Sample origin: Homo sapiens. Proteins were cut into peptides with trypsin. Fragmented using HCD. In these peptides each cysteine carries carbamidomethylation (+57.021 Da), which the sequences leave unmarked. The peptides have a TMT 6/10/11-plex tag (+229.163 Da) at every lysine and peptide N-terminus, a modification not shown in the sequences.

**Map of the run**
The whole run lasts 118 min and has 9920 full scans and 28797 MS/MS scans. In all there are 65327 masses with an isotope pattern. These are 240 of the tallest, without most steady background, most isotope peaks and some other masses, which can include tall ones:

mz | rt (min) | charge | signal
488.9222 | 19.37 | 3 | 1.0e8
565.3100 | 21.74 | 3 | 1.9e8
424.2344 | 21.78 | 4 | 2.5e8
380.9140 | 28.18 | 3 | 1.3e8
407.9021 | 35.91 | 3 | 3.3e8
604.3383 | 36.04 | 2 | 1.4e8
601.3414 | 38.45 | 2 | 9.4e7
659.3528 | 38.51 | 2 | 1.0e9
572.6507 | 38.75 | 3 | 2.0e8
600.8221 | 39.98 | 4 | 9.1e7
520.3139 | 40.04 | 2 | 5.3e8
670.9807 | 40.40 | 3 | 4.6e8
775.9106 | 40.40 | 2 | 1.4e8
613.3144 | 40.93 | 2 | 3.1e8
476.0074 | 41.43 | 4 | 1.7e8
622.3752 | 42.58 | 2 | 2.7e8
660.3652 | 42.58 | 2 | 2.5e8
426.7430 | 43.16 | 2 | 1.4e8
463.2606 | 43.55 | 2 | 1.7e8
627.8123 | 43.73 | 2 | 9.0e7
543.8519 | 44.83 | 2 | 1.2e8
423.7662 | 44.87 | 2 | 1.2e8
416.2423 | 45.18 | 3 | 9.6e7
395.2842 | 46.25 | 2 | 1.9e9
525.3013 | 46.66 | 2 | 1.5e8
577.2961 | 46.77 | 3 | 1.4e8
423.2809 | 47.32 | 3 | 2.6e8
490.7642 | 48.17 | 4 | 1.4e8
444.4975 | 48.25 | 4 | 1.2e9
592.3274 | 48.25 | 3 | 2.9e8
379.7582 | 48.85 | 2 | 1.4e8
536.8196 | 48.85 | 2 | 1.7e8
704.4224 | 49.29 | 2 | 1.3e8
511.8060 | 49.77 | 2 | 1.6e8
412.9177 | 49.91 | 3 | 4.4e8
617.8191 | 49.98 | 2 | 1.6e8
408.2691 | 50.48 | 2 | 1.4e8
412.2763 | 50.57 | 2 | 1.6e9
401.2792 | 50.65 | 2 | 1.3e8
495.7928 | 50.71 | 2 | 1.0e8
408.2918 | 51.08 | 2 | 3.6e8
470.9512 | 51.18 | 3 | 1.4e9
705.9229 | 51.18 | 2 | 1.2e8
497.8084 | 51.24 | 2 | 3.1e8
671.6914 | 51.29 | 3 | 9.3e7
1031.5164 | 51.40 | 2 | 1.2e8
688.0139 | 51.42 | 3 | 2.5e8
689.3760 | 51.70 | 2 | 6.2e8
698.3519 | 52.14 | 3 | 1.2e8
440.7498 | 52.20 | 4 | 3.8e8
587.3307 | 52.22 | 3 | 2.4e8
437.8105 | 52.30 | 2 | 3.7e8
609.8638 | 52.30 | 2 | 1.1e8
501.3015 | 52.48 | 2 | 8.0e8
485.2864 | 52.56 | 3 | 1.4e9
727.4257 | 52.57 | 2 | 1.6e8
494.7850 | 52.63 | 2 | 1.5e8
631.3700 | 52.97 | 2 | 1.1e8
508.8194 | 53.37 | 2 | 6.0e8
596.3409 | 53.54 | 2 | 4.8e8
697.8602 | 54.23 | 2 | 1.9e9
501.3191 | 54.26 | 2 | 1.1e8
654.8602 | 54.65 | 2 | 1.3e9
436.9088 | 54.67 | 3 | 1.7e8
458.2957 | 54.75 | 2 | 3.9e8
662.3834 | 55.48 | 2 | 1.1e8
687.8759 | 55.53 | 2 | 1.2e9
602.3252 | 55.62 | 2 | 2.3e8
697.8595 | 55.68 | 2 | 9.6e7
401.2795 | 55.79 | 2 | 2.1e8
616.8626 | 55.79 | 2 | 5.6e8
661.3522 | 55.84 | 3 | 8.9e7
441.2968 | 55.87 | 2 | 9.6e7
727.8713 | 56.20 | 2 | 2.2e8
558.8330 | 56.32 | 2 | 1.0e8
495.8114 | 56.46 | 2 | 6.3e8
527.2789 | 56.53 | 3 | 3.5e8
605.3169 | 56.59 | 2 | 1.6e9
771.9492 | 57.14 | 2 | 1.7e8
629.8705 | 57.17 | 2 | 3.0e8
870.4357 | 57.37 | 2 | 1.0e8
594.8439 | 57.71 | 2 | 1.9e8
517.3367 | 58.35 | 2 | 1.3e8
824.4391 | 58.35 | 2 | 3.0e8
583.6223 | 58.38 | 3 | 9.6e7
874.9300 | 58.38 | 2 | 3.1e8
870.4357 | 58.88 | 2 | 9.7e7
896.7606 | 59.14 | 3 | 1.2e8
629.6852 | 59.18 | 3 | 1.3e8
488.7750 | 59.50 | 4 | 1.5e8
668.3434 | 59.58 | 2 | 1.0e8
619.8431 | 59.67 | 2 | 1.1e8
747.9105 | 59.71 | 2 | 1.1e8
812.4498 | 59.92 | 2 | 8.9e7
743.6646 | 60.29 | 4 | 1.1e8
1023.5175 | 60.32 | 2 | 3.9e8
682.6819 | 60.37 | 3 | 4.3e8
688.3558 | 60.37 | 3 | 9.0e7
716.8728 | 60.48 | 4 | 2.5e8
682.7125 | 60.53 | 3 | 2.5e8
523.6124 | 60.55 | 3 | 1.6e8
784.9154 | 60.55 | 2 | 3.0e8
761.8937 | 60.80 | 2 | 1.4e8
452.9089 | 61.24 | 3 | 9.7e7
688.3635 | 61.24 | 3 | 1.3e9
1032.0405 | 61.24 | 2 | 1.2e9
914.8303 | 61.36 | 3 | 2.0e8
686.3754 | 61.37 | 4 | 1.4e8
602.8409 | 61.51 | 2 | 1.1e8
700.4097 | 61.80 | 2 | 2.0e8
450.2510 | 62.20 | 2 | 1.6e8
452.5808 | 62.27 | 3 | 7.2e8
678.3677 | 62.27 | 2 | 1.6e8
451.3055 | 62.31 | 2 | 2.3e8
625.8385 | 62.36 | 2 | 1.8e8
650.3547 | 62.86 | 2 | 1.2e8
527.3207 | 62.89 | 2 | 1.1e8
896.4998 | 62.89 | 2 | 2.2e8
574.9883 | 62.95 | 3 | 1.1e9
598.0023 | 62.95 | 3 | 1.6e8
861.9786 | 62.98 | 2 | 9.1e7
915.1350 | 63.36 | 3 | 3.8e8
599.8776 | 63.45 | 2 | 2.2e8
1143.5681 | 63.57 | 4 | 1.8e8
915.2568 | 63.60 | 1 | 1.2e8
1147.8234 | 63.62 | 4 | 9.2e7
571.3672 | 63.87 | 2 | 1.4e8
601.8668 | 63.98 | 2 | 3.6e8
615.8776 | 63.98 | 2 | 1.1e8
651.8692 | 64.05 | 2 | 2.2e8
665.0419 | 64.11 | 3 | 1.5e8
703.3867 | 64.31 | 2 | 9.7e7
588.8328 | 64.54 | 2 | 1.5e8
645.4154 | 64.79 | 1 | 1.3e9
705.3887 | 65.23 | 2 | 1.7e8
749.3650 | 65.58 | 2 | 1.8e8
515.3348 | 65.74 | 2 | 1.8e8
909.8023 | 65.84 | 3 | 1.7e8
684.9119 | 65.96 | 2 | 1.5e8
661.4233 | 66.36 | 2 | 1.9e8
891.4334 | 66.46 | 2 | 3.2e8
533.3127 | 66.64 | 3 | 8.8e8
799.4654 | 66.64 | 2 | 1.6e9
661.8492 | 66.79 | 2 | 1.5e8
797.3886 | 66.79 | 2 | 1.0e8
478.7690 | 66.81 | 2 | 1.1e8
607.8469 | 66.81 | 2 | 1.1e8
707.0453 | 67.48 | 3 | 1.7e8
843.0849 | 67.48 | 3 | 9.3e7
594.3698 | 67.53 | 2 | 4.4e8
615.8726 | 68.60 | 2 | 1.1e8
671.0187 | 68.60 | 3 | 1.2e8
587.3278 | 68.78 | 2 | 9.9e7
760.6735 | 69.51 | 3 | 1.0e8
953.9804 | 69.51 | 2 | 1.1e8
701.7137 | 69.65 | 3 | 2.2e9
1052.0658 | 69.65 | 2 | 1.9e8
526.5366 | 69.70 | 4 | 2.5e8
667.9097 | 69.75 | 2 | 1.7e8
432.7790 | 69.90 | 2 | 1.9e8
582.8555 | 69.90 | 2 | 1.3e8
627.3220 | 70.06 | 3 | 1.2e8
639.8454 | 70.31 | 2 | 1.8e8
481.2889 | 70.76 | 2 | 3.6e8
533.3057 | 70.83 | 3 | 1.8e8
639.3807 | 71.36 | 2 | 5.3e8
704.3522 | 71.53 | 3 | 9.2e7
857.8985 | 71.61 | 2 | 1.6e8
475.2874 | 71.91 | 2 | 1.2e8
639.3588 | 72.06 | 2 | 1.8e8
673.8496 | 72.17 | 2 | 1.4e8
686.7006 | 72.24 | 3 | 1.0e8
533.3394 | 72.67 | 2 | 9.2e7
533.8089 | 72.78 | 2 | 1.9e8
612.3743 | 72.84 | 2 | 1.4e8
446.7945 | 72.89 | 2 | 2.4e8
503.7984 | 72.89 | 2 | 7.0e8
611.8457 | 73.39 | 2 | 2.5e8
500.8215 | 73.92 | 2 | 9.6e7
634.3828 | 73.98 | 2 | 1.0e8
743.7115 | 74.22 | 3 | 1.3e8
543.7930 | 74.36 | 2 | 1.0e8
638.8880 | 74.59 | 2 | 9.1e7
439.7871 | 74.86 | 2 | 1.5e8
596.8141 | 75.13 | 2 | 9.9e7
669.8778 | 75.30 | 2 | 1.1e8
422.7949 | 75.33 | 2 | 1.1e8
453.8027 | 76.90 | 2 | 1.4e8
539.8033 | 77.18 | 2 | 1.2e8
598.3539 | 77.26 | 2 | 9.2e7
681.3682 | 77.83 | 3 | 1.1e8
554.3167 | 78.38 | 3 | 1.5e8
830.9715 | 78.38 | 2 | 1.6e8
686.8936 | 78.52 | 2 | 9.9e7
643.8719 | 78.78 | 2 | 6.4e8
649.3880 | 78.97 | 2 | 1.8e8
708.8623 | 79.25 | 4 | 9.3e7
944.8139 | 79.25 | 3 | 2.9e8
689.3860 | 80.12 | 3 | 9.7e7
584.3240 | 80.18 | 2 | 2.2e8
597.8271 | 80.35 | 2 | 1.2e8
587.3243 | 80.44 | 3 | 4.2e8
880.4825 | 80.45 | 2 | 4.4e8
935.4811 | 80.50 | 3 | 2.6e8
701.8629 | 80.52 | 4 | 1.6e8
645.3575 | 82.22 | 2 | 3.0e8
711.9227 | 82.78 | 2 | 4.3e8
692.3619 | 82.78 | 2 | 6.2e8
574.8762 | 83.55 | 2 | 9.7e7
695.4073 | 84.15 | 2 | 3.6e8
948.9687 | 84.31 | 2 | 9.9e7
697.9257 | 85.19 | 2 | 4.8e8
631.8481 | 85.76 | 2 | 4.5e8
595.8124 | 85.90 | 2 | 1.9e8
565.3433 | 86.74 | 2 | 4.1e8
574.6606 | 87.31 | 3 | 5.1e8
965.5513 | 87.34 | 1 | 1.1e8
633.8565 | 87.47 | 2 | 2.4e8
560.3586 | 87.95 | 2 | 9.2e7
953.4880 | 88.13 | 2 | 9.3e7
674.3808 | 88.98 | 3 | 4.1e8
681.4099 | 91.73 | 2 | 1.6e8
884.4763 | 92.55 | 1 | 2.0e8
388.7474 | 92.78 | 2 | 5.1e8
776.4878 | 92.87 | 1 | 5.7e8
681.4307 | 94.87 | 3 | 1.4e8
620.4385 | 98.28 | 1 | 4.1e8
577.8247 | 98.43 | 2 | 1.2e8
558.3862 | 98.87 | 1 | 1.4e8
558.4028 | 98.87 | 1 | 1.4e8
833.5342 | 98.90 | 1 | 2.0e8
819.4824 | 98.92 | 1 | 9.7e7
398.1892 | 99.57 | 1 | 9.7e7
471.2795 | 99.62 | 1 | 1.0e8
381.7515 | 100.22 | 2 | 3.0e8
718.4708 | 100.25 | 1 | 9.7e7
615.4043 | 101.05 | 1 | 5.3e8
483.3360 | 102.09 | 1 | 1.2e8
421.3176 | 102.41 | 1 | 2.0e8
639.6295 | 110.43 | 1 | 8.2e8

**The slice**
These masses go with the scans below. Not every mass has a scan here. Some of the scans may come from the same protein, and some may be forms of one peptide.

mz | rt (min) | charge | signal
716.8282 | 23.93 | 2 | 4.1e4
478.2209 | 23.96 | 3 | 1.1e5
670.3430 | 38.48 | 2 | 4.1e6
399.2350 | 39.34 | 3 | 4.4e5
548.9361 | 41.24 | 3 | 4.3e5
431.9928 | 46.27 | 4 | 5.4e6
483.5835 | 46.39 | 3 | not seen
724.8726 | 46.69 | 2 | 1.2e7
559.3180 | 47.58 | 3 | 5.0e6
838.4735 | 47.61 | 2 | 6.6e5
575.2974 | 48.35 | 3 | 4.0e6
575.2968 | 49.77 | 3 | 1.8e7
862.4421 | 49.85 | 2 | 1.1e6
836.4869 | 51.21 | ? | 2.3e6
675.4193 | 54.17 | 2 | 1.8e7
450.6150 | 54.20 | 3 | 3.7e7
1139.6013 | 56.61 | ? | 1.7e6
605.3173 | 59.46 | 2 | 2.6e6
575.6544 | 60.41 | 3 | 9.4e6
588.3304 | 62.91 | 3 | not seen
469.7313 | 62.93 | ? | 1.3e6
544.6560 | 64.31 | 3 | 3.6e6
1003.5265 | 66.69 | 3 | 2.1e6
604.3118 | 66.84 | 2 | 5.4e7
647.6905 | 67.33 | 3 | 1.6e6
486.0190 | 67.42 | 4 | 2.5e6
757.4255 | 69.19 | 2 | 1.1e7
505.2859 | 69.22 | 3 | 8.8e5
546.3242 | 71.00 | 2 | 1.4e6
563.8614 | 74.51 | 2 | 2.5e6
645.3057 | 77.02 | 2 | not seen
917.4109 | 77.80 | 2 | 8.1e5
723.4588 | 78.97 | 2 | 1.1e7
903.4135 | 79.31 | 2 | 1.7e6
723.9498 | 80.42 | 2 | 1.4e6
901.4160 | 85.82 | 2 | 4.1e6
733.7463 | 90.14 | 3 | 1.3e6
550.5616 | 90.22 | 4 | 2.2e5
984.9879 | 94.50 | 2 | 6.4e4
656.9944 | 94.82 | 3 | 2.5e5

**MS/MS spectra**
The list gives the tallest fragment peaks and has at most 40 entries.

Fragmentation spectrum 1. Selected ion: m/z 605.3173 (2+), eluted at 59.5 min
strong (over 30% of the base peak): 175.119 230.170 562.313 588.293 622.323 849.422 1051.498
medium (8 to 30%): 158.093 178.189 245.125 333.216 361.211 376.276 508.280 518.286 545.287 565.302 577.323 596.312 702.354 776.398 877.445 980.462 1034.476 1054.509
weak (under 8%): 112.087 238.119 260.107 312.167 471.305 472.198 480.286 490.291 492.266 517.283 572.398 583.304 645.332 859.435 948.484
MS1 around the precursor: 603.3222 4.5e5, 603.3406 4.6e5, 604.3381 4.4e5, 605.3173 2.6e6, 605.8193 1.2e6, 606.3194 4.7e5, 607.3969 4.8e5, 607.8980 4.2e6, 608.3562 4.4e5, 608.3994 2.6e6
Assignment: MFGGPGTASR (confidence 0.99)
Source protein: Vimentin (VIM, P08670)
Ion assignments:
- y1, 175.119
- y7, 645.332
- y8, 702.354
- y9, 849.422
- b1, 361.211
- b2, 508.280
- b3, 565.302
- b4, 622.323
- b6, 776.398
- b7, 877.445
- b8, 948.484
- y1-NH3, 158.093
- y2-NH3, 245.125
- b7-H2O, 859.435
- a1, 333.216
- a2, 480.286
- precursor-H2O²⁺, 596.312
- imm R-NH3, 112.087
- cleaved tag, 230.170

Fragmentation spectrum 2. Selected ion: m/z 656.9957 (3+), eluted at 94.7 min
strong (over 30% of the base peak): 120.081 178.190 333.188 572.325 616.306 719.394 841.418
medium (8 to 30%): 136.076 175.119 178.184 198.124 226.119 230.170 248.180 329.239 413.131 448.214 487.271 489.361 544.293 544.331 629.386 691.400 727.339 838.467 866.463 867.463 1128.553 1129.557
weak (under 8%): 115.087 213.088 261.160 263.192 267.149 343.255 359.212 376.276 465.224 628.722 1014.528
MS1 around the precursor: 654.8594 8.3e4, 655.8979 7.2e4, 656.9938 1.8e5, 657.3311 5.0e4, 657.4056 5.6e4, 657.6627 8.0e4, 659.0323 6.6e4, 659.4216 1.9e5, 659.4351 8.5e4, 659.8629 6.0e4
Assignment: VGGEFFFDPQPADASR (confidence 0.99)
Source protein: Oxidoreductase NAD-binding domain-containing protein 1 (OXNAD1, Q96HP4)
Ion assignments:
- y1, 175.119
- y3, 333.188
- y4, 448.214
- y6, 616.306
- y8, 841.418
- b1, 329.239
- b4, 572.325
- b5, 719.394
- b6, 866.463
- b8, 1128.553
- y7-NH3, 727.339
- a4, 544.331
- a5, 691.400
- a6, 838.467
- internal PQ-CO, 198.124
- internal DP, 213.088
- internal PQ, 226.119
- imm F, 120.081
- cleaved tag, 230.170

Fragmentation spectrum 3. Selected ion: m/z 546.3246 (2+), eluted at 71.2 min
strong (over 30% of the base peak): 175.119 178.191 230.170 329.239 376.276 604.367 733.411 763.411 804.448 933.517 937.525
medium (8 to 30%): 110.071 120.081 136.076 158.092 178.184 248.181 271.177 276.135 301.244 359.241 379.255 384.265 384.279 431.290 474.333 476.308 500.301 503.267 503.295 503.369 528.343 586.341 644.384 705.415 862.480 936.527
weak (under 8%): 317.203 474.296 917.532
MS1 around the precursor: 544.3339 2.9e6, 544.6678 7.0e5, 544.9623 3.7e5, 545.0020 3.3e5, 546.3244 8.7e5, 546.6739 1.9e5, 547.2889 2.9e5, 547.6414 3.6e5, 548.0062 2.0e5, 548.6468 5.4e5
Assignment: VFQEALR (confidence 0.99)
Source protein: Protein unc-45 homolog A (UNC45A, Q9H3U1)
Ion assignments:
- y1, 175.119
- y3, 359.241
- y6, 763.411
- b1, 329.239
- b2, 476.308
- b3, 604.367
- b4, 733.411
- b5, 804.448
- b6, 917.532
- y1-NH3, 158.092
- y2-NH3, 271.177
- a1, 301.244
- a4, 705.415
- internal FQ, 276.135
- imm F, 120.081
- cleaved tag, 230.170

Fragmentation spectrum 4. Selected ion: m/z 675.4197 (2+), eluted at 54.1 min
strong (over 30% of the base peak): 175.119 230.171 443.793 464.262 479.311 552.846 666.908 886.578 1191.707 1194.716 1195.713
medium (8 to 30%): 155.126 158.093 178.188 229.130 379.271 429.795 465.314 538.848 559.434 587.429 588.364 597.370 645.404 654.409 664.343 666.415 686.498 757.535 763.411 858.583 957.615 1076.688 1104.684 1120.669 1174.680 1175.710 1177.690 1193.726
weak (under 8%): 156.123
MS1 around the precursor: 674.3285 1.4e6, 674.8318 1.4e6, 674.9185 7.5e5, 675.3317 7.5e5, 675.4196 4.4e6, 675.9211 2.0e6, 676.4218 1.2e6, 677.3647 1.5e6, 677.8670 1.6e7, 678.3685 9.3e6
Assignment: KVAEAFAR (confidence 0.99)
Source protein: Glycerol-3-phosphate dehydrogenase [NAD(+)], cytoplasmic (GPD1, P21695)
Ion assignments:
- y1, 175.119
- y4, 464.262
- y6, 664.343
- y7, 763.411
- b1, 587.429
- b2, 686.498
- b3, 757.535
- b4, 886.578
- b4²⁺, 443.793
- b5, 957.615
- b5²⁺, 479.311
- b6, 1104.684
- b6²⁺, 552.846
- b7²⁺, 588.364
- y1-NH3, 158.093
- y2-NH3, 229.130
- a1, 559.434
- a4, 858.583
- a6, 1076.688
- precursor-H2O²⁺, 666.415
- precursor-NH3²⁺, 666.908
- cleaved tag, 230.171

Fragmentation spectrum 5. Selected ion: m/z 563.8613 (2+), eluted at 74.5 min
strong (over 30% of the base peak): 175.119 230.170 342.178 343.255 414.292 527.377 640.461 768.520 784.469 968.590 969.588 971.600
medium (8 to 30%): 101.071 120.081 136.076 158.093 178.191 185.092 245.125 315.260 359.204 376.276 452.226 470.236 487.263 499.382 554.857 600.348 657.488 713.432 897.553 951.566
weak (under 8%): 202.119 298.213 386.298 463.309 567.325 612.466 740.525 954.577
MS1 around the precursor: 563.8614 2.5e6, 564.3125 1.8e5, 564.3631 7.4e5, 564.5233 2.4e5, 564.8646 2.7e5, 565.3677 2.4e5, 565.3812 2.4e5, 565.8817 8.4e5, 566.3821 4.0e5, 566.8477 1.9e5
Assignment: LALIQPSR (confidence 0.99)
Source protein: Phosphoserine phosphatase (PSPH, P78330)
Ion assignments:
- y1, 175.119
- y3, 359.204
- y4, 487.263
- y5, 600.348
- y6, 713.432
- y7, 784.469
- b1, 343.255
- b2, 414.292
- b3, 527.377
- b4, 640.461
- b5, 768.520
- y1-NH3, 158.093
- y2-NH3, 245.125
- y3-NH3, 342.178
- y4-NH3, 470.236
- a1, 315.260
- a2, 386.298
- a3, 499.382
- a4, 612.466
- a5, 740.525
- precursor-H2O²⁺, 554.857
- internal PS, 185.092
- internal ALI, 298.213
- imm Q, 101.071
- cleaved tag, 230.170

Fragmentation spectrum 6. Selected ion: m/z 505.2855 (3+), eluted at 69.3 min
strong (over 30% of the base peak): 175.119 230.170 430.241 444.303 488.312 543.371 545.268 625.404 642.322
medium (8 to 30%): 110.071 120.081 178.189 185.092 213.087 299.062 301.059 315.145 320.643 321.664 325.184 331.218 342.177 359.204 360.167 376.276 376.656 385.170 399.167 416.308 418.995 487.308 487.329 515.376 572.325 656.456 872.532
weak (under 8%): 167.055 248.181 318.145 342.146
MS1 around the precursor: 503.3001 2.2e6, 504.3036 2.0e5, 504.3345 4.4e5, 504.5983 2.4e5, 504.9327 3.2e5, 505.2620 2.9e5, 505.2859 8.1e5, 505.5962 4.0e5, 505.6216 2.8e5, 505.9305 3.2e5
Assignment: TLVLTDPDAPSR (confidence 0.99)
Source protein: Phosphatidylethanolamine-binding protein 1 (PEBP1, P30086)
Ion assignments:
- y1, 175.119
- y3, 359.204
- y4, 430.241
- y5, 545.268
- y6, 642.322
- y6²⁺, 321.664
- b1, 331.218
- b2, 444.303
- b3, 543.371
- b4, 656.456
- b6, 872.532
- y3-NH3, 342.177
- a2, 416.308
- a3, 515.376
- internal PS, 185.092
- internal DP, 213.087
- cleaved tag, 230.170

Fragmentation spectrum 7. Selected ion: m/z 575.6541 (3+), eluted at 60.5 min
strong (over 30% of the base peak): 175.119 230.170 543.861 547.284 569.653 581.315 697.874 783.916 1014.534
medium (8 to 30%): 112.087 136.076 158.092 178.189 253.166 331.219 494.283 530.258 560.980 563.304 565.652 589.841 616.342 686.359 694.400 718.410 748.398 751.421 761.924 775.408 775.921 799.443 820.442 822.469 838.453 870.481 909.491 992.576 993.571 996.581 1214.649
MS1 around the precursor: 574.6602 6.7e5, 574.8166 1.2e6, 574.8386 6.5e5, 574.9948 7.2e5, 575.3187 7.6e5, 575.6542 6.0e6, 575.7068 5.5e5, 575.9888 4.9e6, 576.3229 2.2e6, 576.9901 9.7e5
Assignment: TYSLGSALRPSTSR (confidence 0.99)
Source protein: Vimentin (VIM, P08670)
Ion assignments:
- y1, 175.119
- y5, 547.284
- y12²⁺, 616.342
- y13²⁺, 697.874
- b1, 331.219
- b2, 494.283
- b3, 581.315
- b4, 694.400
- b5, 751.421
- b6, 838.453
- b7, 909.491
- b9²⁺, 589.841
- b13²⁺, 775.921
- y1-NH3, 158.092
- y5-NH3, 530.258
- y6-NH3, 686.359
- y7-NH3, 799.443
- y8-NH3, 870.481
- y10-NH3, 1014.534
- y12-NH3, 1214.649
- b3-H2O, 563.304
- b6-H2O, 820.442
- precursor-H2O³⁺, 569.653
- imm R-NH3, 112.087
- imm Y, 136.076
- cleaved tag, 230.170

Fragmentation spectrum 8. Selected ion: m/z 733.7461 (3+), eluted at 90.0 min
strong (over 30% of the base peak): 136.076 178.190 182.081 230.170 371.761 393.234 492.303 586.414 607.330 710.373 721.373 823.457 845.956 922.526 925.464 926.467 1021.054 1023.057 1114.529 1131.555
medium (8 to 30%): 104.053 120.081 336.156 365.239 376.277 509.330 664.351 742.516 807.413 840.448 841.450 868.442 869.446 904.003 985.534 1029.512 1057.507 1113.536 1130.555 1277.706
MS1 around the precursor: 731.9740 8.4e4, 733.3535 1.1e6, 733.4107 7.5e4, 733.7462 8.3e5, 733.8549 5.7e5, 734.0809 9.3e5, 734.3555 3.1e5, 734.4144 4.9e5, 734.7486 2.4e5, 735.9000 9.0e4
Assignment: YVW(+31.99)LVYEQDRPLK (confidence 0.90)
Source protein: Phosphatidylethanolamine-binding protein 1 (PEBP1, P30086)
Ion assignments:
- y1, 376.277
- y3, 586.414
- y4, 742.516
- y4²⁺, 371.761
- y8, 1277.706
- y12²⁺, 904.003
- b1, 393.234
- b2, 492.303
- b3, 710.373
- b4, 823.457
- b5, 922.526
- b10²⁺, 807.413
- y11-NH3²⁺, 845.956
- a1, 365.239
- imm Y, 136.076
- cleaved tag, 230.170

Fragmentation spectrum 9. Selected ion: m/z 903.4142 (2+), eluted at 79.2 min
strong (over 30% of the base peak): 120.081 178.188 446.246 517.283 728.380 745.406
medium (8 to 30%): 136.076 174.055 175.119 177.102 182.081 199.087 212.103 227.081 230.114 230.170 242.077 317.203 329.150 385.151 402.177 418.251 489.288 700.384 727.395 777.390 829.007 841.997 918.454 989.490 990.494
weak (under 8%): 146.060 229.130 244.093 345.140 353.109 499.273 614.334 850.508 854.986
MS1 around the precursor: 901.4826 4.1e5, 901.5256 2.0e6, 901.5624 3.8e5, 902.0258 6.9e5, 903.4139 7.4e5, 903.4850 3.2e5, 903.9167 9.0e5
Assignment: SEAPNW(+3.99)ATQDSGFY (confidence 0.90)
Source protein: Eukaryotic translation initiation factor 3 subunit E (EIF3E, P60228)
Ion assignments:
- y1, 182.081
- y2, 329.150
- b1, 317.203
- b2, 446.246
- b3, 517.283
- b4, 614.334
- b5, 728.380
- b6, 918.454
- b7, 989.490
- b3-H2O, 499.273
- a2, 418.251
- a3, 489.288
- a5, 700.384
- internal PN, 212.103
- internal TQ, 230.114
- internal QD, 244.093
- internal TQD, 345.140
- internal PNW(+3.99), 402.177
- imm F, 120.081
- imm Y, 136.076
- cleaved tag, 230.170

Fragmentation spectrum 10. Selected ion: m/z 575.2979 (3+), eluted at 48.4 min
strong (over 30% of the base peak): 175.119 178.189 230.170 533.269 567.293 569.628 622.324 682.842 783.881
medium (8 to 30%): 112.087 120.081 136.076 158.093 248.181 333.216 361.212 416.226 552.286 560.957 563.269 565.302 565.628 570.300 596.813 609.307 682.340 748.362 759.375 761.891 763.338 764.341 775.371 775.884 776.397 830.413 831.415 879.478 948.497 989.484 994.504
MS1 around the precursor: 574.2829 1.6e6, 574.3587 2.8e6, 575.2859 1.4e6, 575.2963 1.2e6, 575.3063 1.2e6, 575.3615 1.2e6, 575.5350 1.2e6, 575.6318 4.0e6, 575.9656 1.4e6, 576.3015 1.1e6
Compared with scan 1, the neutral mass is about 514.25 Da heavier. The peaks in common include scan 1's b1, b3, b4, b6 and y1.
Assignment: MFGGPGTASRPSSSR (confidence 0.99)
Source protein: Vimentin (VIM, P08670)
Ion assignments:
- y1, 175.119
- y5, 533.269
- y14²⁺, 682.340
- b1, 361.212
- b3, 565.302
- b4, 622.324
- b6, 776.397
- y1-NH3, 158.093
- y7-NH3, 759.375
- y8-NH3, 830.413
- a1, 333.216
- precursor-NH3³⁺, 569.628
- internal TASR, 416.226
- internal PGTASR, 570.300
- imm R-NH3, 112.087
- imm F, 120.081
- cleaved tag, 230.170
- y8-NH3 13C, 831.415

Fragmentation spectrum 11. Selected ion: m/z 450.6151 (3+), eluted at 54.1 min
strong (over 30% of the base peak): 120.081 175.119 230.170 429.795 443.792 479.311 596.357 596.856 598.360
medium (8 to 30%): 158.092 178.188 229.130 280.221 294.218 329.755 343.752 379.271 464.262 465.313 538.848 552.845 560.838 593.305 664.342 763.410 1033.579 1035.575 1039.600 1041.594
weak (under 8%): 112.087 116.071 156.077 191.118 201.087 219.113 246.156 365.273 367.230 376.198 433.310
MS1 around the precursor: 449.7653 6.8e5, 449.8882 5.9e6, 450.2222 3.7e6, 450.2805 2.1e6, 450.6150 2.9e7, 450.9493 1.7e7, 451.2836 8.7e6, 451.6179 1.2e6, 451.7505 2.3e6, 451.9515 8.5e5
Same neutral mass as scan 4, at another charge and at about the same time. Recurring here: scan 4's b4²⁺, b5²⁺, b6²⁺, y1, y4, y6 and y7.
Assignment: KVAEAFAR (confidence 0.99)
Source protein: Glycerol-3-phosphate dehydrogenase [NAD(+)], cytoplasmic (GPD1, P21695)
Ion assignments:
- y1, 175.119
- y2, 246.156
- y4, 464.262
- y5, 593.305
- y6, 664.342
- y7, 763.410
- b1²⁺, 294.218
- b2²⁺, 343.752
- b3²⁺, 379.271
- b4²⁺, 443.792
- b5²⁺, 479.311
- b6²⁺, 552.845
- y1-NH3, 158.092
- y2-NH3, 229.130
- y3-NH3, 376.198
- internal AF-CO, 191.118
- internal AE, 201.087
- internal AF, 219.113
- imm R-NH3, 112.087
- imm F, 120.081
- cleaved tag, 230.170

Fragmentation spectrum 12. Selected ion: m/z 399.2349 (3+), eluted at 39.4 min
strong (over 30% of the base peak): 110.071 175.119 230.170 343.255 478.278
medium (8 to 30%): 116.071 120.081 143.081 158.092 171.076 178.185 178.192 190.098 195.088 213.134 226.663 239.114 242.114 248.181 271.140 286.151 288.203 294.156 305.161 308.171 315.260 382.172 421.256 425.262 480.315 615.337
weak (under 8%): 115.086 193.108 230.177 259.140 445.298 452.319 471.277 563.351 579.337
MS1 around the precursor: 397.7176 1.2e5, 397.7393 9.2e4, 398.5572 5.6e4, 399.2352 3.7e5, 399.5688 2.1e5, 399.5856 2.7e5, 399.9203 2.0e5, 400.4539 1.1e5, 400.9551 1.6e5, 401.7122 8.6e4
Assignment: IHTHGVFR (confidence 0.95)
Source protein: Wilms tumor protein (WT1, P19544)
Ion assignments:
- y1, 175.119
- y3, 421.256
- y4, 478.278
- y5, 615.337
- y5²⁺, 308.171
- b1, 343.255
- b2, 480.315
- y1-NH3, 158.092
- y2-NH3, 305.161
- b3-H2O, 563.351
- a1, 315.260
- a2, 452.319
- internal HG, 195.088
- internal HT, 239.114
- internal HGV, 294.156
- imm H, 110.071
- imm F, 120.081
- cleaved tag, 230.170

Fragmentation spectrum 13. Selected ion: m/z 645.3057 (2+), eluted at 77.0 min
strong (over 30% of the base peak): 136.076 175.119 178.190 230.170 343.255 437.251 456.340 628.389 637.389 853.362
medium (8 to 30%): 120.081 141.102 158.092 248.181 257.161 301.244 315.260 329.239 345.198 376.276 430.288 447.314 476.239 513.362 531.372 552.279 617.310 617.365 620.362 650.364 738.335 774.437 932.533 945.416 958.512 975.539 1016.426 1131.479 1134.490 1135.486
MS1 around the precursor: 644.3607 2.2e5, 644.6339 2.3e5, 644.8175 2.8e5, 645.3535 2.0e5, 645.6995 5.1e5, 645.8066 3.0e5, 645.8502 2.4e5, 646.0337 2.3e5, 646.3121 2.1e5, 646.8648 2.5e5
Assignment: DMFDDYVR (confidence 0.99)
Source protein: Carbohydrate-responsive element-binding protein (MLXIPL, Q9NP71)
Ion assignments:
- y1, 175.119
- y3, 437.251
- y4, 552.279
- y7, 945.416
- b1, 345.198
- b2, 476.239
- b4, 738.335
- b5, 853.362
- b6, 1016.426
- y1-NH3, 158.092
- y2-NH3, 257.161
- imm F, 120.081
- imm Y, 136.076
- cleaved tag, 230.170

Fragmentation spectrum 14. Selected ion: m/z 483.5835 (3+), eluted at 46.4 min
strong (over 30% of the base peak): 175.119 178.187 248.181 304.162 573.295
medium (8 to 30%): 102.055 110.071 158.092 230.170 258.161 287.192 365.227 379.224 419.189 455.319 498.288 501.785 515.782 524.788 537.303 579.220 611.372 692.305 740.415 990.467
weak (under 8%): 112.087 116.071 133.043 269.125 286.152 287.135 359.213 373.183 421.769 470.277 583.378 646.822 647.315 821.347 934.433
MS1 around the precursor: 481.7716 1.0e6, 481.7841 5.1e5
Assignment: ERLELCDER (confidence 0.99)
Source protein: Cytochrome b-c1 complex subunit 6, mitochondrial (UQCRH, P07919)
Ion assignments:
- y1, 175.119
- y2, 304.162
- y3, 419.189
- y4, 579.220
- y5, 692.305
- y6, 821.347
- y7, 934.433
- b1, 359.213
- b2²⁺, 258.161
- b4²⁺, 379.224
- b6²⁺, 515.782
- b7²⁺, 573.295
- y1-NH3, 158.092
- y2-H2O, 286.152
- y2-NH3, 287.135
- b2-NH3, 498.288
- b3-NH3, 611.372
- b4-NH3, 740.415
- imm E, 102.055
- imm R-NH3, 112.087
- imm C(cam), 133.043
- cleaved tag, 230.170

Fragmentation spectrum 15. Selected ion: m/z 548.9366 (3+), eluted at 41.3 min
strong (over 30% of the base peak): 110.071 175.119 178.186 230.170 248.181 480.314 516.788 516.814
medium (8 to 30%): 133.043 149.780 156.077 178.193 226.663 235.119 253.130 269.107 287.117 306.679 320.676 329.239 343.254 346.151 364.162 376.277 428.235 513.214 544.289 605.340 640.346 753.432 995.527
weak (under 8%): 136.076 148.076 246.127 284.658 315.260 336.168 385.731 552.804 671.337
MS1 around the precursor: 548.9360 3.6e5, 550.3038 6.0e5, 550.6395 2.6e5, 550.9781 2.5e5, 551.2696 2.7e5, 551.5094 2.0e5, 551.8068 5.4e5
Assignment: IHCLQNHPEHM (confidence 0.99)
Source protein: Glycerol-3-phosphate dehydrogenase [NAD(+)], cytoplasmic (GPD1, P21695)
Ion assignments:
- y2, 287.117
- y4, 513.214
- b1, 343.254
- b2, 480.314
- b3, 640.346
- b3²⁺, 320.676
- b4, 753.432
- b6, 995.527
- y2-H2O, 269.107
- b9-NH3²⁺, 671.337
- a1, 315.260
- internal HPE-H2O, 346.151
- internal HPE, 364.162
- imm H, 110.071
- imm C(cam), 133.043
- cleaved tag, 230.170

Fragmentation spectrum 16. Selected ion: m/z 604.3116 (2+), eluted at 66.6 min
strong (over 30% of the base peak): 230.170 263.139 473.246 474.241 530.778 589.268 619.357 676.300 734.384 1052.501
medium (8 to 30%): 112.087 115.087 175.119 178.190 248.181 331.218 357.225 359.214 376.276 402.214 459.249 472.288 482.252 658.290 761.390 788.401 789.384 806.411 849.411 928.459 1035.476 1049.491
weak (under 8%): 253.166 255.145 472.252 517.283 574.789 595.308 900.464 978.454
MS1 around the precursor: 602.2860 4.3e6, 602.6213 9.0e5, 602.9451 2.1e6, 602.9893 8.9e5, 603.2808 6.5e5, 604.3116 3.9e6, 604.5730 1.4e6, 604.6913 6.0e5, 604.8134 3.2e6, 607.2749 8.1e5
Assignment: EDDSIRPF (confidence 0.99)
Source protein: Epoxide hydrolase 1 (EPHX1, P07099)
Ion assignments:
- y2, 263.139
- y5, 619.357
- y6, 734.384
- y7, 849.411
- b1, 359.214
- b2, 474.241
- b3, 589.268
- b4, 676.300
- b5, 789.384
- b6²⁺, 473.246
- y3-NH3, 402.214
- b4-H2O, 658.290
- b6-NH3, 928.459
- a1, 331.218
- a5, 761.390
- precursor-H2O²⁺, 595.308
- internal SIR, 357.225
- internal DSIR, 472.252
- imm R-NH3, 112.087
- cleaved tag, 230.170

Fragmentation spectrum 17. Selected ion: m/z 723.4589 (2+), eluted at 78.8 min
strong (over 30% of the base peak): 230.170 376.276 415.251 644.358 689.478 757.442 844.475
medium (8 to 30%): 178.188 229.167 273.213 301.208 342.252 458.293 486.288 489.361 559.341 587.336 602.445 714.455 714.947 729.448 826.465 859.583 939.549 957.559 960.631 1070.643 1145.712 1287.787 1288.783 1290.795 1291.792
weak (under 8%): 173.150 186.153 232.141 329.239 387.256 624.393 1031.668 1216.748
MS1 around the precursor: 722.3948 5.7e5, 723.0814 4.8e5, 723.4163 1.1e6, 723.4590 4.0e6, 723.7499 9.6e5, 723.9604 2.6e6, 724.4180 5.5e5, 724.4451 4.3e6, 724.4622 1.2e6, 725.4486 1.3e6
Assignment: ANATGISLIK (confidence 0.99)
Source protein: Glycerol-3-phosphate dehydrogenase [NAD(+)], cytoplasmic (GPD1, P21695)
Ion assignments:
- y1, 376.276
- y2, 489.361
- y3, 602.445
- y4, 689.478
- y6, 859.583
- y7, 960.631
- y8, 1031.668
- y9, 1145.712
- b1, 301.208
- b2, 415.251
- b3, 486.288
- b4, 587.336
- b5, 644.358
- b6, 757.442
- b7, 844.475
- b8, 957.559
- b9, 1070.643
- b7-H2O, 826.465
- b8-H2O, 939.549
- a1, 273.213
- a2, 387.256
- a3, 458.293
- a4, 559.341
- a6, 729.448
- precursor-H2O²⁺, 714.455
- precursor-NH3²⁺, 714.947
- cleaved tag, 230.170

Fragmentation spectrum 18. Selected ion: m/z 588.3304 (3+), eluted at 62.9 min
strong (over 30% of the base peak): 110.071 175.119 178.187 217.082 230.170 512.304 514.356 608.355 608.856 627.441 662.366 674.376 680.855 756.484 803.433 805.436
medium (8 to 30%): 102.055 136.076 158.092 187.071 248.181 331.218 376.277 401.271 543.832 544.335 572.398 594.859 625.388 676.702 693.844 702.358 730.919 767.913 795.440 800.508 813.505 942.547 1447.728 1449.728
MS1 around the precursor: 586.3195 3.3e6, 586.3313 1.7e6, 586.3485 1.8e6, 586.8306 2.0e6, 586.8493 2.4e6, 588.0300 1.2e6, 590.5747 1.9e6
Assignment: EKLQEEMLQ(+0.98)R (confidence 0.35)
Source protein: Vimentin (VIM, P08670), if the peptide is right
Ion assignments:
- y1, 175.119
- b5²⁺, 543.832
- b6²⁺, 608.355
- y1-NH3, 158.092
- a1, 331.218
- imm E, 102.055
- cleaved tag, 230.170
- b5²⁺ 13C, 544.335

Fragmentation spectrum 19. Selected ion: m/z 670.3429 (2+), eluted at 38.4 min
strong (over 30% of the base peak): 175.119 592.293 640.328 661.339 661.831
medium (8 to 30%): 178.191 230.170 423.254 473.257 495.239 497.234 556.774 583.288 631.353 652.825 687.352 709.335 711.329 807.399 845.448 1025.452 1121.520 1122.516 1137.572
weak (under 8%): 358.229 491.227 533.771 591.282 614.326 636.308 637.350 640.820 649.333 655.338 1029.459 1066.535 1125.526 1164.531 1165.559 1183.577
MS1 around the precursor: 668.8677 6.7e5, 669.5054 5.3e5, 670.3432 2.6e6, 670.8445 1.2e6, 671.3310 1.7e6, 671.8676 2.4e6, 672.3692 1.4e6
Assignment: QDVDNASLAR, carrying a sodium ion in place of a proton (+21.982 Da) at an undetermined site (confidence 0.40)
Source protein: Vimentin (VIM, P08670), if the peptide is right
Ion assignments:
- y1, 175.119
- y6, 631.353
- b1, 358.229
- b2, 473.257
- b4, 709.335
- b9, 1165.559
- y6-NH3, 614.326
- a9, 1137.572
- precursor-H2O²⁺, 661.339
- precursor-NH3²⁺, 661.831
- cleaved tag, 230.170

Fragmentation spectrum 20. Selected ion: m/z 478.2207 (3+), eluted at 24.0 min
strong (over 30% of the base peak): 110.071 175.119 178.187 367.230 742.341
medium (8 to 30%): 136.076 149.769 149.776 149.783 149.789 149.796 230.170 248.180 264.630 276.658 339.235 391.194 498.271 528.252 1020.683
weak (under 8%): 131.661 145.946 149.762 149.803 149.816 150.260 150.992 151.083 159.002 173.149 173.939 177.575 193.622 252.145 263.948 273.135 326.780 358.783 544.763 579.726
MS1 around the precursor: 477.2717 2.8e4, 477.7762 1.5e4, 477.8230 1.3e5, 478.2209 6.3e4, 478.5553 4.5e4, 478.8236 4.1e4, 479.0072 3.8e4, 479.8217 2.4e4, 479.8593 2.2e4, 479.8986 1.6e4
Assignment: HMEDYHTDR (confidence 0.85)
Source protein: Rho guanine nucleotide exchange factor 7 (ARHGEF7, Q14155)
Ion assignments:
- y1, 175.119
- y3, 391.194
- y4, 528.252
- y4²⁺, 264.630
- b1, 367.230
- b2, 498.271
- b4, 742.341
- a1, 339.235
- imm H, 110.071
- imm Y, 136.076
- cleaved tag, 230.170

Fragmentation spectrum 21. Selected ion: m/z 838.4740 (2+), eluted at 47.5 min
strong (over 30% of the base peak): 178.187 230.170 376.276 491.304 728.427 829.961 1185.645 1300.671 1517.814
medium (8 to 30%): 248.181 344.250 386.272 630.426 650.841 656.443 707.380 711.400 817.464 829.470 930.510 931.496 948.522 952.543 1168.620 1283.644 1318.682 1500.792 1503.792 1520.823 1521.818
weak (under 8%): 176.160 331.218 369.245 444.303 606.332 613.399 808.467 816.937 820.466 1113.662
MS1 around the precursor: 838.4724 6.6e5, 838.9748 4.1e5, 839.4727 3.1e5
Assignment: RQVDQLTN(+0.98)DK (confidence 0.99)
Source protein: Vimentin (VIM, P08670)
Ion assignments:
- y1, 376.276
- y2, 491.304
- y3, 606.332
- y4, 707.380
- y5, 820.466
- y6, 948.522
- b1, 386.272
- b3, 613.399
- b4, 728.427
- b8, 1185.645
- b9, 1300.671
- b9²⁺, 650.841
- y6-H2O, 930.510
- y6-NH3, 931.496
- b4-NH3, 711.400
- b6-NH3, 952.543
- b8-NH3, 1168.620
- b9-NH3, 1283.644
- precursor-H2O²⁺, 829.470
- precursor-NH3²⁺, 829.961
- cleaved tag, 230.170

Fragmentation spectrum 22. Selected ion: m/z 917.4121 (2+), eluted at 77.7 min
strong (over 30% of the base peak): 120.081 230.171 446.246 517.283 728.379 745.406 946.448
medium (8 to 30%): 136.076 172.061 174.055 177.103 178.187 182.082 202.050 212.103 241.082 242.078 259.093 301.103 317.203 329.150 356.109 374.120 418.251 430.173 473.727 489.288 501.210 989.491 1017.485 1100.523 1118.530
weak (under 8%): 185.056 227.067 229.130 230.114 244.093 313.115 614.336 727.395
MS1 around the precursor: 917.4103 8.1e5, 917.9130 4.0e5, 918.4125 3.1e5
Compared with scan 9, this peptide measures about 28.00 Da heavier. Shared peaks include scan 9's b1, b2, b3, b4, b5, y1 and y2. Moved by the same mass: scan 9's b6 to 946.448, b7 to 1017.485.
Assignment: SEAPNW(+31.99)ATQDSGFY (confidence 0.90)
Source protein: Eukaryotic translation initiation factor 3 subunit E (EIF3E, P60228)
Ion assignments:
- y1, 182.082
- y2, 329.150
- b1, 317.203
- b2, 446.246
- b3, 517.283
- b4, 614.336
- b5, 728.379
- b6, 946.448
- b7, 1017.485
- b8, 1118.530
- b8-H2O, 1100.523
- a2, 418.251
- a3, 489.288
- a7, 989.491
- internal PN, 212.103
- internal TQ, 230.114
- internal QD, 244.093
- internal PNW(+31.99), 430.173
- internal APNW(+31.99), 501.210
- imm F, 120.081
- imm Y, 136.076
- cleaved tag, 230.171

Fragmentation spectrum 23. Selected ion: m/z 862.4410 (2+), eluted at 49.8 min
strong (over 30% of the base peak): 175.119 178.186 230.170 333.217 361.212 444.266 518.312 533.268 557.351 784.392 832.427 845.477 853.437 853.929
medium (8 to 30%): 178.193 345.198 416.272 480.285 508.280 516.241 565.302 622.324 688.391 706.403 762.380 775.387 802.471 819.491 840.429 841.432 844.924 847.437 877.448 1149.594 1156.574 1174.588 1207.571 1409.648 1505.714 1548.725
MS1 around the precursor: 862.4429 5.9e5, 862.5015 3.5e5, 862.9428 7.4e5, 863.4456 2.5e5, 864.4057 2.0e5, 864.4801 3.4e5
The same neutral mass as scan 10, in a different charge state. The peaks in common include scan 10's b1, b3, b4, y1 and y5.
Assignment: MFGGPGTASRPSSSR (confidence 0.99)
Source protein: Vimentin (VIM, P08670)
Ion assignments:
- y1, 175.119
- y5, 533.268
- y8, 847.437
- b1, 361.212
- b2, 508.280
- b3, 565.302
- b4, 622.324
- b7, 877.448
- b14²⁺, 775.387
- y5-NH3, 516.241
- b10-NH3, 1174.588
- a1, 333.217
- a2, 480.285
- precursor-H2O²⁺, 853.437
- precursor-NH3²⁺, 853.929
- cleaved tag, 230.170

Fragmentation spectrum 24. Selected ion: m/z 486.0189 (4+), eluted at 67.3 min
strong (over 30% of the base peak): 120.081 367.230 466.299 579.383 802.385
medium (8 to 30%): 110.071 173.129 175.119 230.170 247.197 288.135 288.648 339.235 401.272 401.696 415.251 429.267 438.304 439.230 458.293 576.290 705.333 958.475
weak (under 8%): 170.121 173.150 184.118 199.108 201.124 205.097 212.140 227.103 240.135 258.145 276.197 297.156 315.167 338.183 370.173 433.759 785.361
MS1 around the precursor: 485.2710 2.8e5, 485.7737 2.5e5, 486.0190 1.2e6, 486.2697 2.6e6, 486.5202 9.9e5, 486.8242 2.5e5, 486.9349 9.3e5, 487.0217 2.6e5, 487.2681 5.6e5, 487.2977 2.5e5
Assignment: HVLFGTVGVPEHTYR (confidence 0.99)
Source protein: Thy-1 membrane glycoprotein (THY1, P04216)
Ion assignments:
- y1, 175.119
- y2, 338.183
- y3, 439.230
- y4, 576.290
- y4²⁺, 288.648
- y5, 705.333
- y6, 802.385
- y6²⁺, 401.696
- y8, 958.475
- b1, 367.230
- b1²⁺, 184.118
- b2, 466.299
- b3, 579.383
- y6-NH3, 785.361
- b6-H2O²⁺, 433.759
- a1, 339.235
- a2, 438.304
- internal TV-CO, 173.129
- internal PE-CO, 199.108
- internal TV, 201.124
- internal FG, 205.097
- internal PE, 227.103
- internal GTV-H2O, 240.135
- internal GTV, 258.145
- internal GTVG, 315.167
- imm H, 110.071
- imm F, 120.081
- cleaved tag, 230.170

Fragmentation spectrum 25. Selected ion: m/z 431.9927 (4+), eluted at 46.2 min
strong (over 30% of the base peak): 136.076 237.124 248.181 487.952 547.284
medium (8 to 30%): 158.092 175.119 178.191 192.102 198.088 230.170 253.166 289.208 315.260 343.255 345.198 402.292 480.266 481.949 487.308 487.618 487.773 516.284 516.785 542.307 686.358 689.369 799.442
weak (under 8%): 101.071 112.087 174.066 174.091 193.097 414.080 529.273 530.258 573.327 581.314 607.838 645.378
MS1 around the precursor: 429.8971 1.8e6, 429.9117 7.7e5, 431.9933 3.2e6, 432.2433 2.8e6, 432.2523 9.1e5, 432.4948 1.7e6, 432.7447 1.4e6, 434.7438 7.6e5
The same neutral mass as scan 7, in a different charge state, but 14 min earlier. The peaks in common include that scan's b3, y1 and y5.
Assignment: TYSLGSALRPSTSR (confidence 0.90)
Source protein: Vimentin (VIM, P08670)
Ion assignments:
- y1, 175.119
- y5, 547.284
- y9²⁺, 487.773
- y10²⁺, 516.284
- b3, 581.314
- y1-NH3, 158.092
- y5-H2O, 529.273
- y5-NH3, 530.258
- y6-NH3, 686.358
- y7-NH3, 799.442
- imm R-NH3, 112.087
- imm Y, 136.076
- cleaved tag, 230.170
- y10²⁺ 13C, 516.785

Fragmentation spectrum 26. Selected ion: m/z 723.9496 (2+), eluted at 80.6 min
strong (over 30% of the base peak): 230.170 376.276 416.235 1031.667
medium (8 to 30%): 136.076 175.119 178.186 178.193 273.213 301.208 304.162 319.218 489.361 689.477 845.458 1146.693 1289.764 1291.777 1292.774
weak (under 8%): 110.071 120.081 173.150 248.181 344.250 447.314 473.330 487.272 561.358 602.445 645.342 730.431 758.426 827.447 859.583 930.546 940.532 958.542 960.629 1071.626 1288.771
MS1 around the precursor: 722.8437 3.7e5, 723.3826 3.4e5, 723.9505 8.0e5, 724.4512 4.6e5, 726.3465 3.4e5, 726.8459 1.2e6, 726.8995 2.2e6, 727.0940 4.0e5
Against scan 17, this peptide measures about 0.98 Da heavier. Shared peaks include scan 17's b1, y1, y2, y3, y4, y6, y7 and y8. Shifted by that mass: scan 17's b2 to 416.235, b3 to 487.272, b5 to 645.342, b6 to 758.426, b7 to 845.458.
Assignment: AN(+0.98)ATGISLIK (confidence 0.99)
Source protein: Glycerol-3-phosphate dehydrogenase [NAD(+)], cytoplasmic (GPD1, P21695)
Ion assignments:
- y1, 376.276
- y2, 489.361
- y3, 602.445
- y4, 689.477
- y6, 859.583
- y7, 960.629
- y8, 1031.667
- y9, 1146.693
- b1, 301.208
- b2, 416.235
- b3, 487.272
- b5, 645.342
- b6, 758.426
- b7, 845.458
- b8, 958.542
- b9, 1071.626
- b7-H2O, 827.447
- b8-H2O, 940.532
- a1, 273.213
- a6, 730.431
- a8, 930.546
- cleaved tag, 230.170

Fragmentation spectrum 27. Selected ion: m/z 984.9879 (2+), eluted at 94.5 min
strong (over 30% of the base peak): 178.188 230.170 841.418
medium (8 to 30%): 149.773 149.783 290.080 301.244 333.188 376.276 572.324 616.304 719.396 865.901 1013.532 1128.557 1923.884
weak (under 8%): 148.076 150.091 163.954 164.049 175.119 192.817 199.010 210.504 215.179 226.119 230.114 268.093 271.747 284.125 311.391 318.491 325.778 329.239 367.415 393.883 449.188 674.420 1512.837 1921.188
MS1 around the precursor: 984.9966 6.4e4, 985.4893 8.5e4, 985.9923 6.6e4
The same neutral mass as scan 2, in a different charge state and at about the same time. Shared peaks include that scan's b1, b4, b5, b8, y1, y3, y6 and y8.
Assignment: VGGEFFFDPQPADASR (confidence 0.99)
Source protein: Oxidoreductase NAD-binding domain-containing protein 1 (OXNAD1, Q96HP4)
Ion assignments:
- y1, 175.119
- y3, 333.188
- y6, 616.304
- y8, 841.418
- b1, 329.239
- b4, 572.324
- b5, 719.396
- b7, 1013.532
- b8, 1128.557
- a1, 301.244
- internal PAD, 284.125
- cleaved tag, 230.170

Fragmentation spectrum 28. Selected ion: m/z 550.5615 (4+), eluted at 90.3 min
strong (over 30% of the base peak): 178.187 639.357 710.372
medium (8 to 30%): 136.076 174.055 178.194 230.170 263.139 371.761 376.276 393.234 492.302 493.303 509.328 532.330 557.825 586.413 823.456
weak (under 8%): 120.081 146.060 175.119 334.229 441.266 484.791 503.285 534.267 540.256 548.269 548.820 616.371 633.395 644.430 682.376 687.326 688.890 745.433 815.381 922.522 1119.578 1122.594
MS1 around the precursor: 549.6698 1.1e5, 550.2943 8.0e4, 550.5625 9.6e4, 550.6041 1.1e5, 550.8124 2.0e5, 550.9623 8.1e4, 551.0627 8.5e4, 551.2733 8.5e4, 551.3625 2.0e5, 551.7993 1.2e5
The same neutral mass as scan 8, in a different charge state and at about the same time. Shared peaks include scan 8's b1, b2, b3, b4, b5, y1, y3 and y4²⁺.
Assignment: YVW(+31.99)LVYEQDRPLK (confidence 0.90)
Source protein: Phosphatidylethanolamine-binding protein 1 (PEBP1, P30086)
Ion assignments:
- y1, 376.276
- y3, 586.413
- y4²⁺, 371.761
- y6²⁺, 493.303
- y7²⁺, 557.825
- y8²⁺, 639.357
- y9²⁺, 688.890
- y10²⁺, 745.433
- b1, 393.234
- b2, 492.302
- b3, 710.372
- b4, 823.456
- b5, 922.522
- y6-NH3²⁺, 484.791
- y7-H2O²⁺, 548.820
- a3, 682.376
- internal VY, 263.139
- imm Y, 136.076
- cleaved tag, 230.170

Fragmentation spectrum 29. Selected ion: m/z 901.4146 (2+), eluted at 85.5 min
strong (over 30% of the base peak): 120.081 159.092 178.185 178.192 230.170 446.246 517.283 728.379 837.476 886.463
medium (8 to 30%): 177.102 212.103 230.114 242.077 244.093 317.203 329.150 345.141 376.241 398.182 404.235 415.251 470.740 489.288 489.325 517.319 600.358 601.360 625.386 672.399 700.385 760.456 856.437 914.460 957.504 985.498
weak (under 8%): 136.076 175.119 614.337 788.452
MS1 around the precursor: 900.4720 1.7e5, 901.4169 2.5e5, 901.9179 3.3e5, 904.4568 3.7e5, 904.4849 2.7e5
Relative to scan 9, the neutral mass is about 4.00 Da lighter. Recurring here: scan 9's b1, b2, b3, b4, b5 and y2. Moved by the same mass: scan 9's b6 to 914.460, b7 to 985.498.
Assignment: SEAPNWATQDSGFY (confidence 0.99)
Source protein: Eukaryotic translation initiation factor 3 subunit E (EIF3E, P60228)
Ion assignments:
- y2, 329.150
- b1, 317.203
- b2, 446.246
- b3, 517.283
- b4, 614.337
- b5, 728.379
- b6, 914.460
- b7, 985.498
- a3, 489.288
- a5, 700.385
- a6, 886.463
- a7, 957.504
- internal PN, 212.103
- internal TQ, 230.114
- internal QD, 244.093
- internal TQD, 345.141
- internal PNW, 398.182
- imm F, 120.081
- imm Y, 136.076
- imm W, 159.092
- cleaved tag, 230.170

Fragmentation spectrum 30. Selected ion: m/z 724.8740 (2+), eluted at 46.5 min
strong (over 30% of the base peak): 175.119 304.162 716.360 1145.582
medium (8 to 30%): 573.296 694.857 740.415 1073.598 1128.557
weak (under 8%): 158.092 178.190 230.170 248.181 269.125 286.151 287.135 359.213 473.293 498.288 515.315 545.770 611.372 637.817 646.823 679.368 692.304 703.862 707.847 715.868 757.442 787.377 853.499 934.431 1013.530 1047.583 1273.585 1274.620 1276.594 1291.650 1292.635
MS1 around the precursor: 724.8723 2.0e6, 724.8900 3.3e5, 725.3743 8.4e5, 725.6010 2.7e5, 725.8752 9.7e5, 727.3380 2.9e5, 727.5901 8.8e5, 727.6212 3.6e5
The same neutral mass as scan 14, in a different charge state and at about the same time. Recurring here: scan 14's b1, b7²⁺, y1, y2, y5 and y7.
Assignment: ERLELCDER (confidence 0.99)
Source protein: Cytochrome b-c1 complex subunit 6, mitochondrial (UQCRH, P07919)
Ion assignments:
- y1, 175.119
- y2, 304.162
- y5, 692.304
- y7, 934.431
- y8²⁺, 545.770
- b1, 359.213
- b2, 515.315
- b4, 757.442
- b7, 1145.582
- b7²⁺, 573.296
- b8, 1274.620
- b8²⁺, 637.817
- y1-NH3, 158.092
- y2-H2O, 286.151
- y2-NH3, 287.135
- b2-NH3, 498.288
- b3-NH3, 611.372
- b4-NH3, 740.415
- b5-NH3, 853.499
- b6-NH3, 1013.530
- b7-NH3, 1128.557
- precursor-H2O²⁺, 715.868
- precursor-NH3²⁺, 716.360
- cleaved tag, 230.170

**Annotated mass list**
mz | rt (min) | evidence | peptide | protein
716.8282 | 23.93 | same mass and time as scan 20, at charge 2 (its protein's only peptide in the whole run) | HMEDYHTDR | ARHGEF7 (rests on one peptide)
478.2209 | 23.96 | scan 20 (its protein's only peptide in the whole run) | HMEDYHTDR | ARHGEF7 (rests on one peptide)
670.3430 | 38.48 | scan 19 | QDVDNASLAR, carrying a sodium ion in place of a proton (+21.982 Da) at an undetermined site (only a guess) | VIM, if the peptide is right
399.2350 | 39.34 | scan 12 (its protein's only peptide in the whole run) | IHTHGVFR | WT1 (rests on one peptide)
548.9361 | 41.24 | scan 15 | IHCLQNHPEHM | GPD1
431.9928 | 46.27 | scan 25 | TYSLGSALRPSTSR | VIM
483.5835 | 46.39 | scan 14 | ERLELCDER | UQCRH
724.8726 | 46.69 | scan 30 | ERLELCDER | UQCRH
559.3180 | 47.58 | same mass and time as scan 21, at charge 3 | RQVDQLTN(+0.98)DK | VIM
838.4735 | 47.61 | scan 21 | RQVDQLTN(+0.98)DK | VIM
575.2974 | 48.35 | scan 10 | MFGGPGTASRPSSSR | VIM
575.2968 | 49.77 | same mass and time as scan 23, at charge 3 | MFGGPGTASRPSSSR | VIM
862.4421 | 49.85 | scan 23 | MFGGPGTASRPSSSR | VIM
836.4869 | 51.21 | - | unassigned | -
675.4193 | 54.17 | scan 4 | KVAEAFAR | GPD1
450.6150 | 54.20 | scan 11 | KVAEAFAR | GPD1
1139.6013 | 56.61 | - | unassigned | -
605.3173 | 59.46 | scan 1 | MFGGPGTASR | VIM
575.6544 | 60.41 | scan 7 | TYSLGSALRPSTSR | VIM
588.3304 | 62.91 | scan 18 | EKLQEEMLQ(+0.98)R (only a guess) | VIM, if the peptide is right
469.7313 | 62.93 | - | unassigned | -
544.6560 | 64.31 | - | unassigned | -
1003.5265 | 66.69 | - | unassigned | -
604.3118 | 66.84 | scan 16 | EDDSIRPF | EPHX1
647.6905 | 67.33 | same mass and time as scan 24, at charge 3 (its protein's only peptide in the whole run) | HVLFGTVGVPEHTYR | THY1 (rests on one peptide)
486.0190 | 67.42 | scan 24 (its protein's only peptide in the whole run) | HVLFGTVGVPEHTYR | THY1 (rests on one peptide)
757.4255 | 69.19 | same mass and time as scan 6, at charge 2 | TLVLTDPDAPSR | PEBP1
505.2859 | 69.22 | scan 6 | TLVLTDPDAPSR | PEBP1
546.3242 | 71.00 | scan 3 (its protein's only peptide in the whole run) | VFQEALR | UNC45A (rests on one peptide)
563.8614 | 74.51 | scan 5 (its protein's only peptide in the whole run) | LALIQPSR | PSPH (rests on one peptide)
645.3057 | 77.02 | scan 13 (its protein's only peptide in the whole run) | DMFDDYVR | MLXIPL (rests on one peptide)
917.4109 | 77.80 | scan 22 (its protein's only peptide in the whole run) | SEAPNW(+31.99)ATQDSGFY | EIF3E (rests on one peptide)
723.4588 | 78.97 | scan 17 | ANATGISLIK | GPD1
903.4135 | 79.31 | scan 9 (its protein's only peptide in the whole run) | SEAPNW(+3.99)ATQDSGFY | EIF3E (rests on one peptide)
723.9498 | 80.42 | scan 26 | AN(+0.98)ATGISLIK | GPD1
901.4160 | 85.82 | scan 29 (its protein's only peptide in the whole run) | SEAPNWATQDSGFY | EIF3E (rests on one peptide)
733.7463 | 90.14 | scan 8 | YVW(+31.99)LVYEQDRPLK | PEBP1
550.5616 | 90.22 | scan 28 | YVW(+31.99)LVYEQDRPLK | PEBP1
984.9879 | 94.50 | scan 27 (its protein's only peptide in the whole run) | VGGEFFFDPQPADASR | OXNAD1 (rests on one peptide)
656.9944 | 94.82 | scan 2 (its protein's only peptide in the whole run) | VGGEFFFDPQPADASR | OXNAD1 (rests on one peptide)

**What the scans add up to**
- Scans 1, 7, 10, 21, 23 and 25: 4 peptides of Vimentin (VIM, P08670). These scans cover residues 14-28, 37-50 and 159-168 of its 466 residues. Scans 18 and 19 may belong here too.
- Scans 4, 11, 15, 17 and 26: 3 peptides of Glycerol-3-phosphate dehydrogenase [NAD(+)], cytoplasmic (GPD1, P21695). These scans cover residues 111-120, 272-279 and 339-349 of its 349 residues.
- Scans 6, 8 and 28: 2 peptides of Phosphatidylethanolamine-binding protein 1 (PEBP1, P30086). These scans cover residues 65-76 and 120-132 of its 187 residues.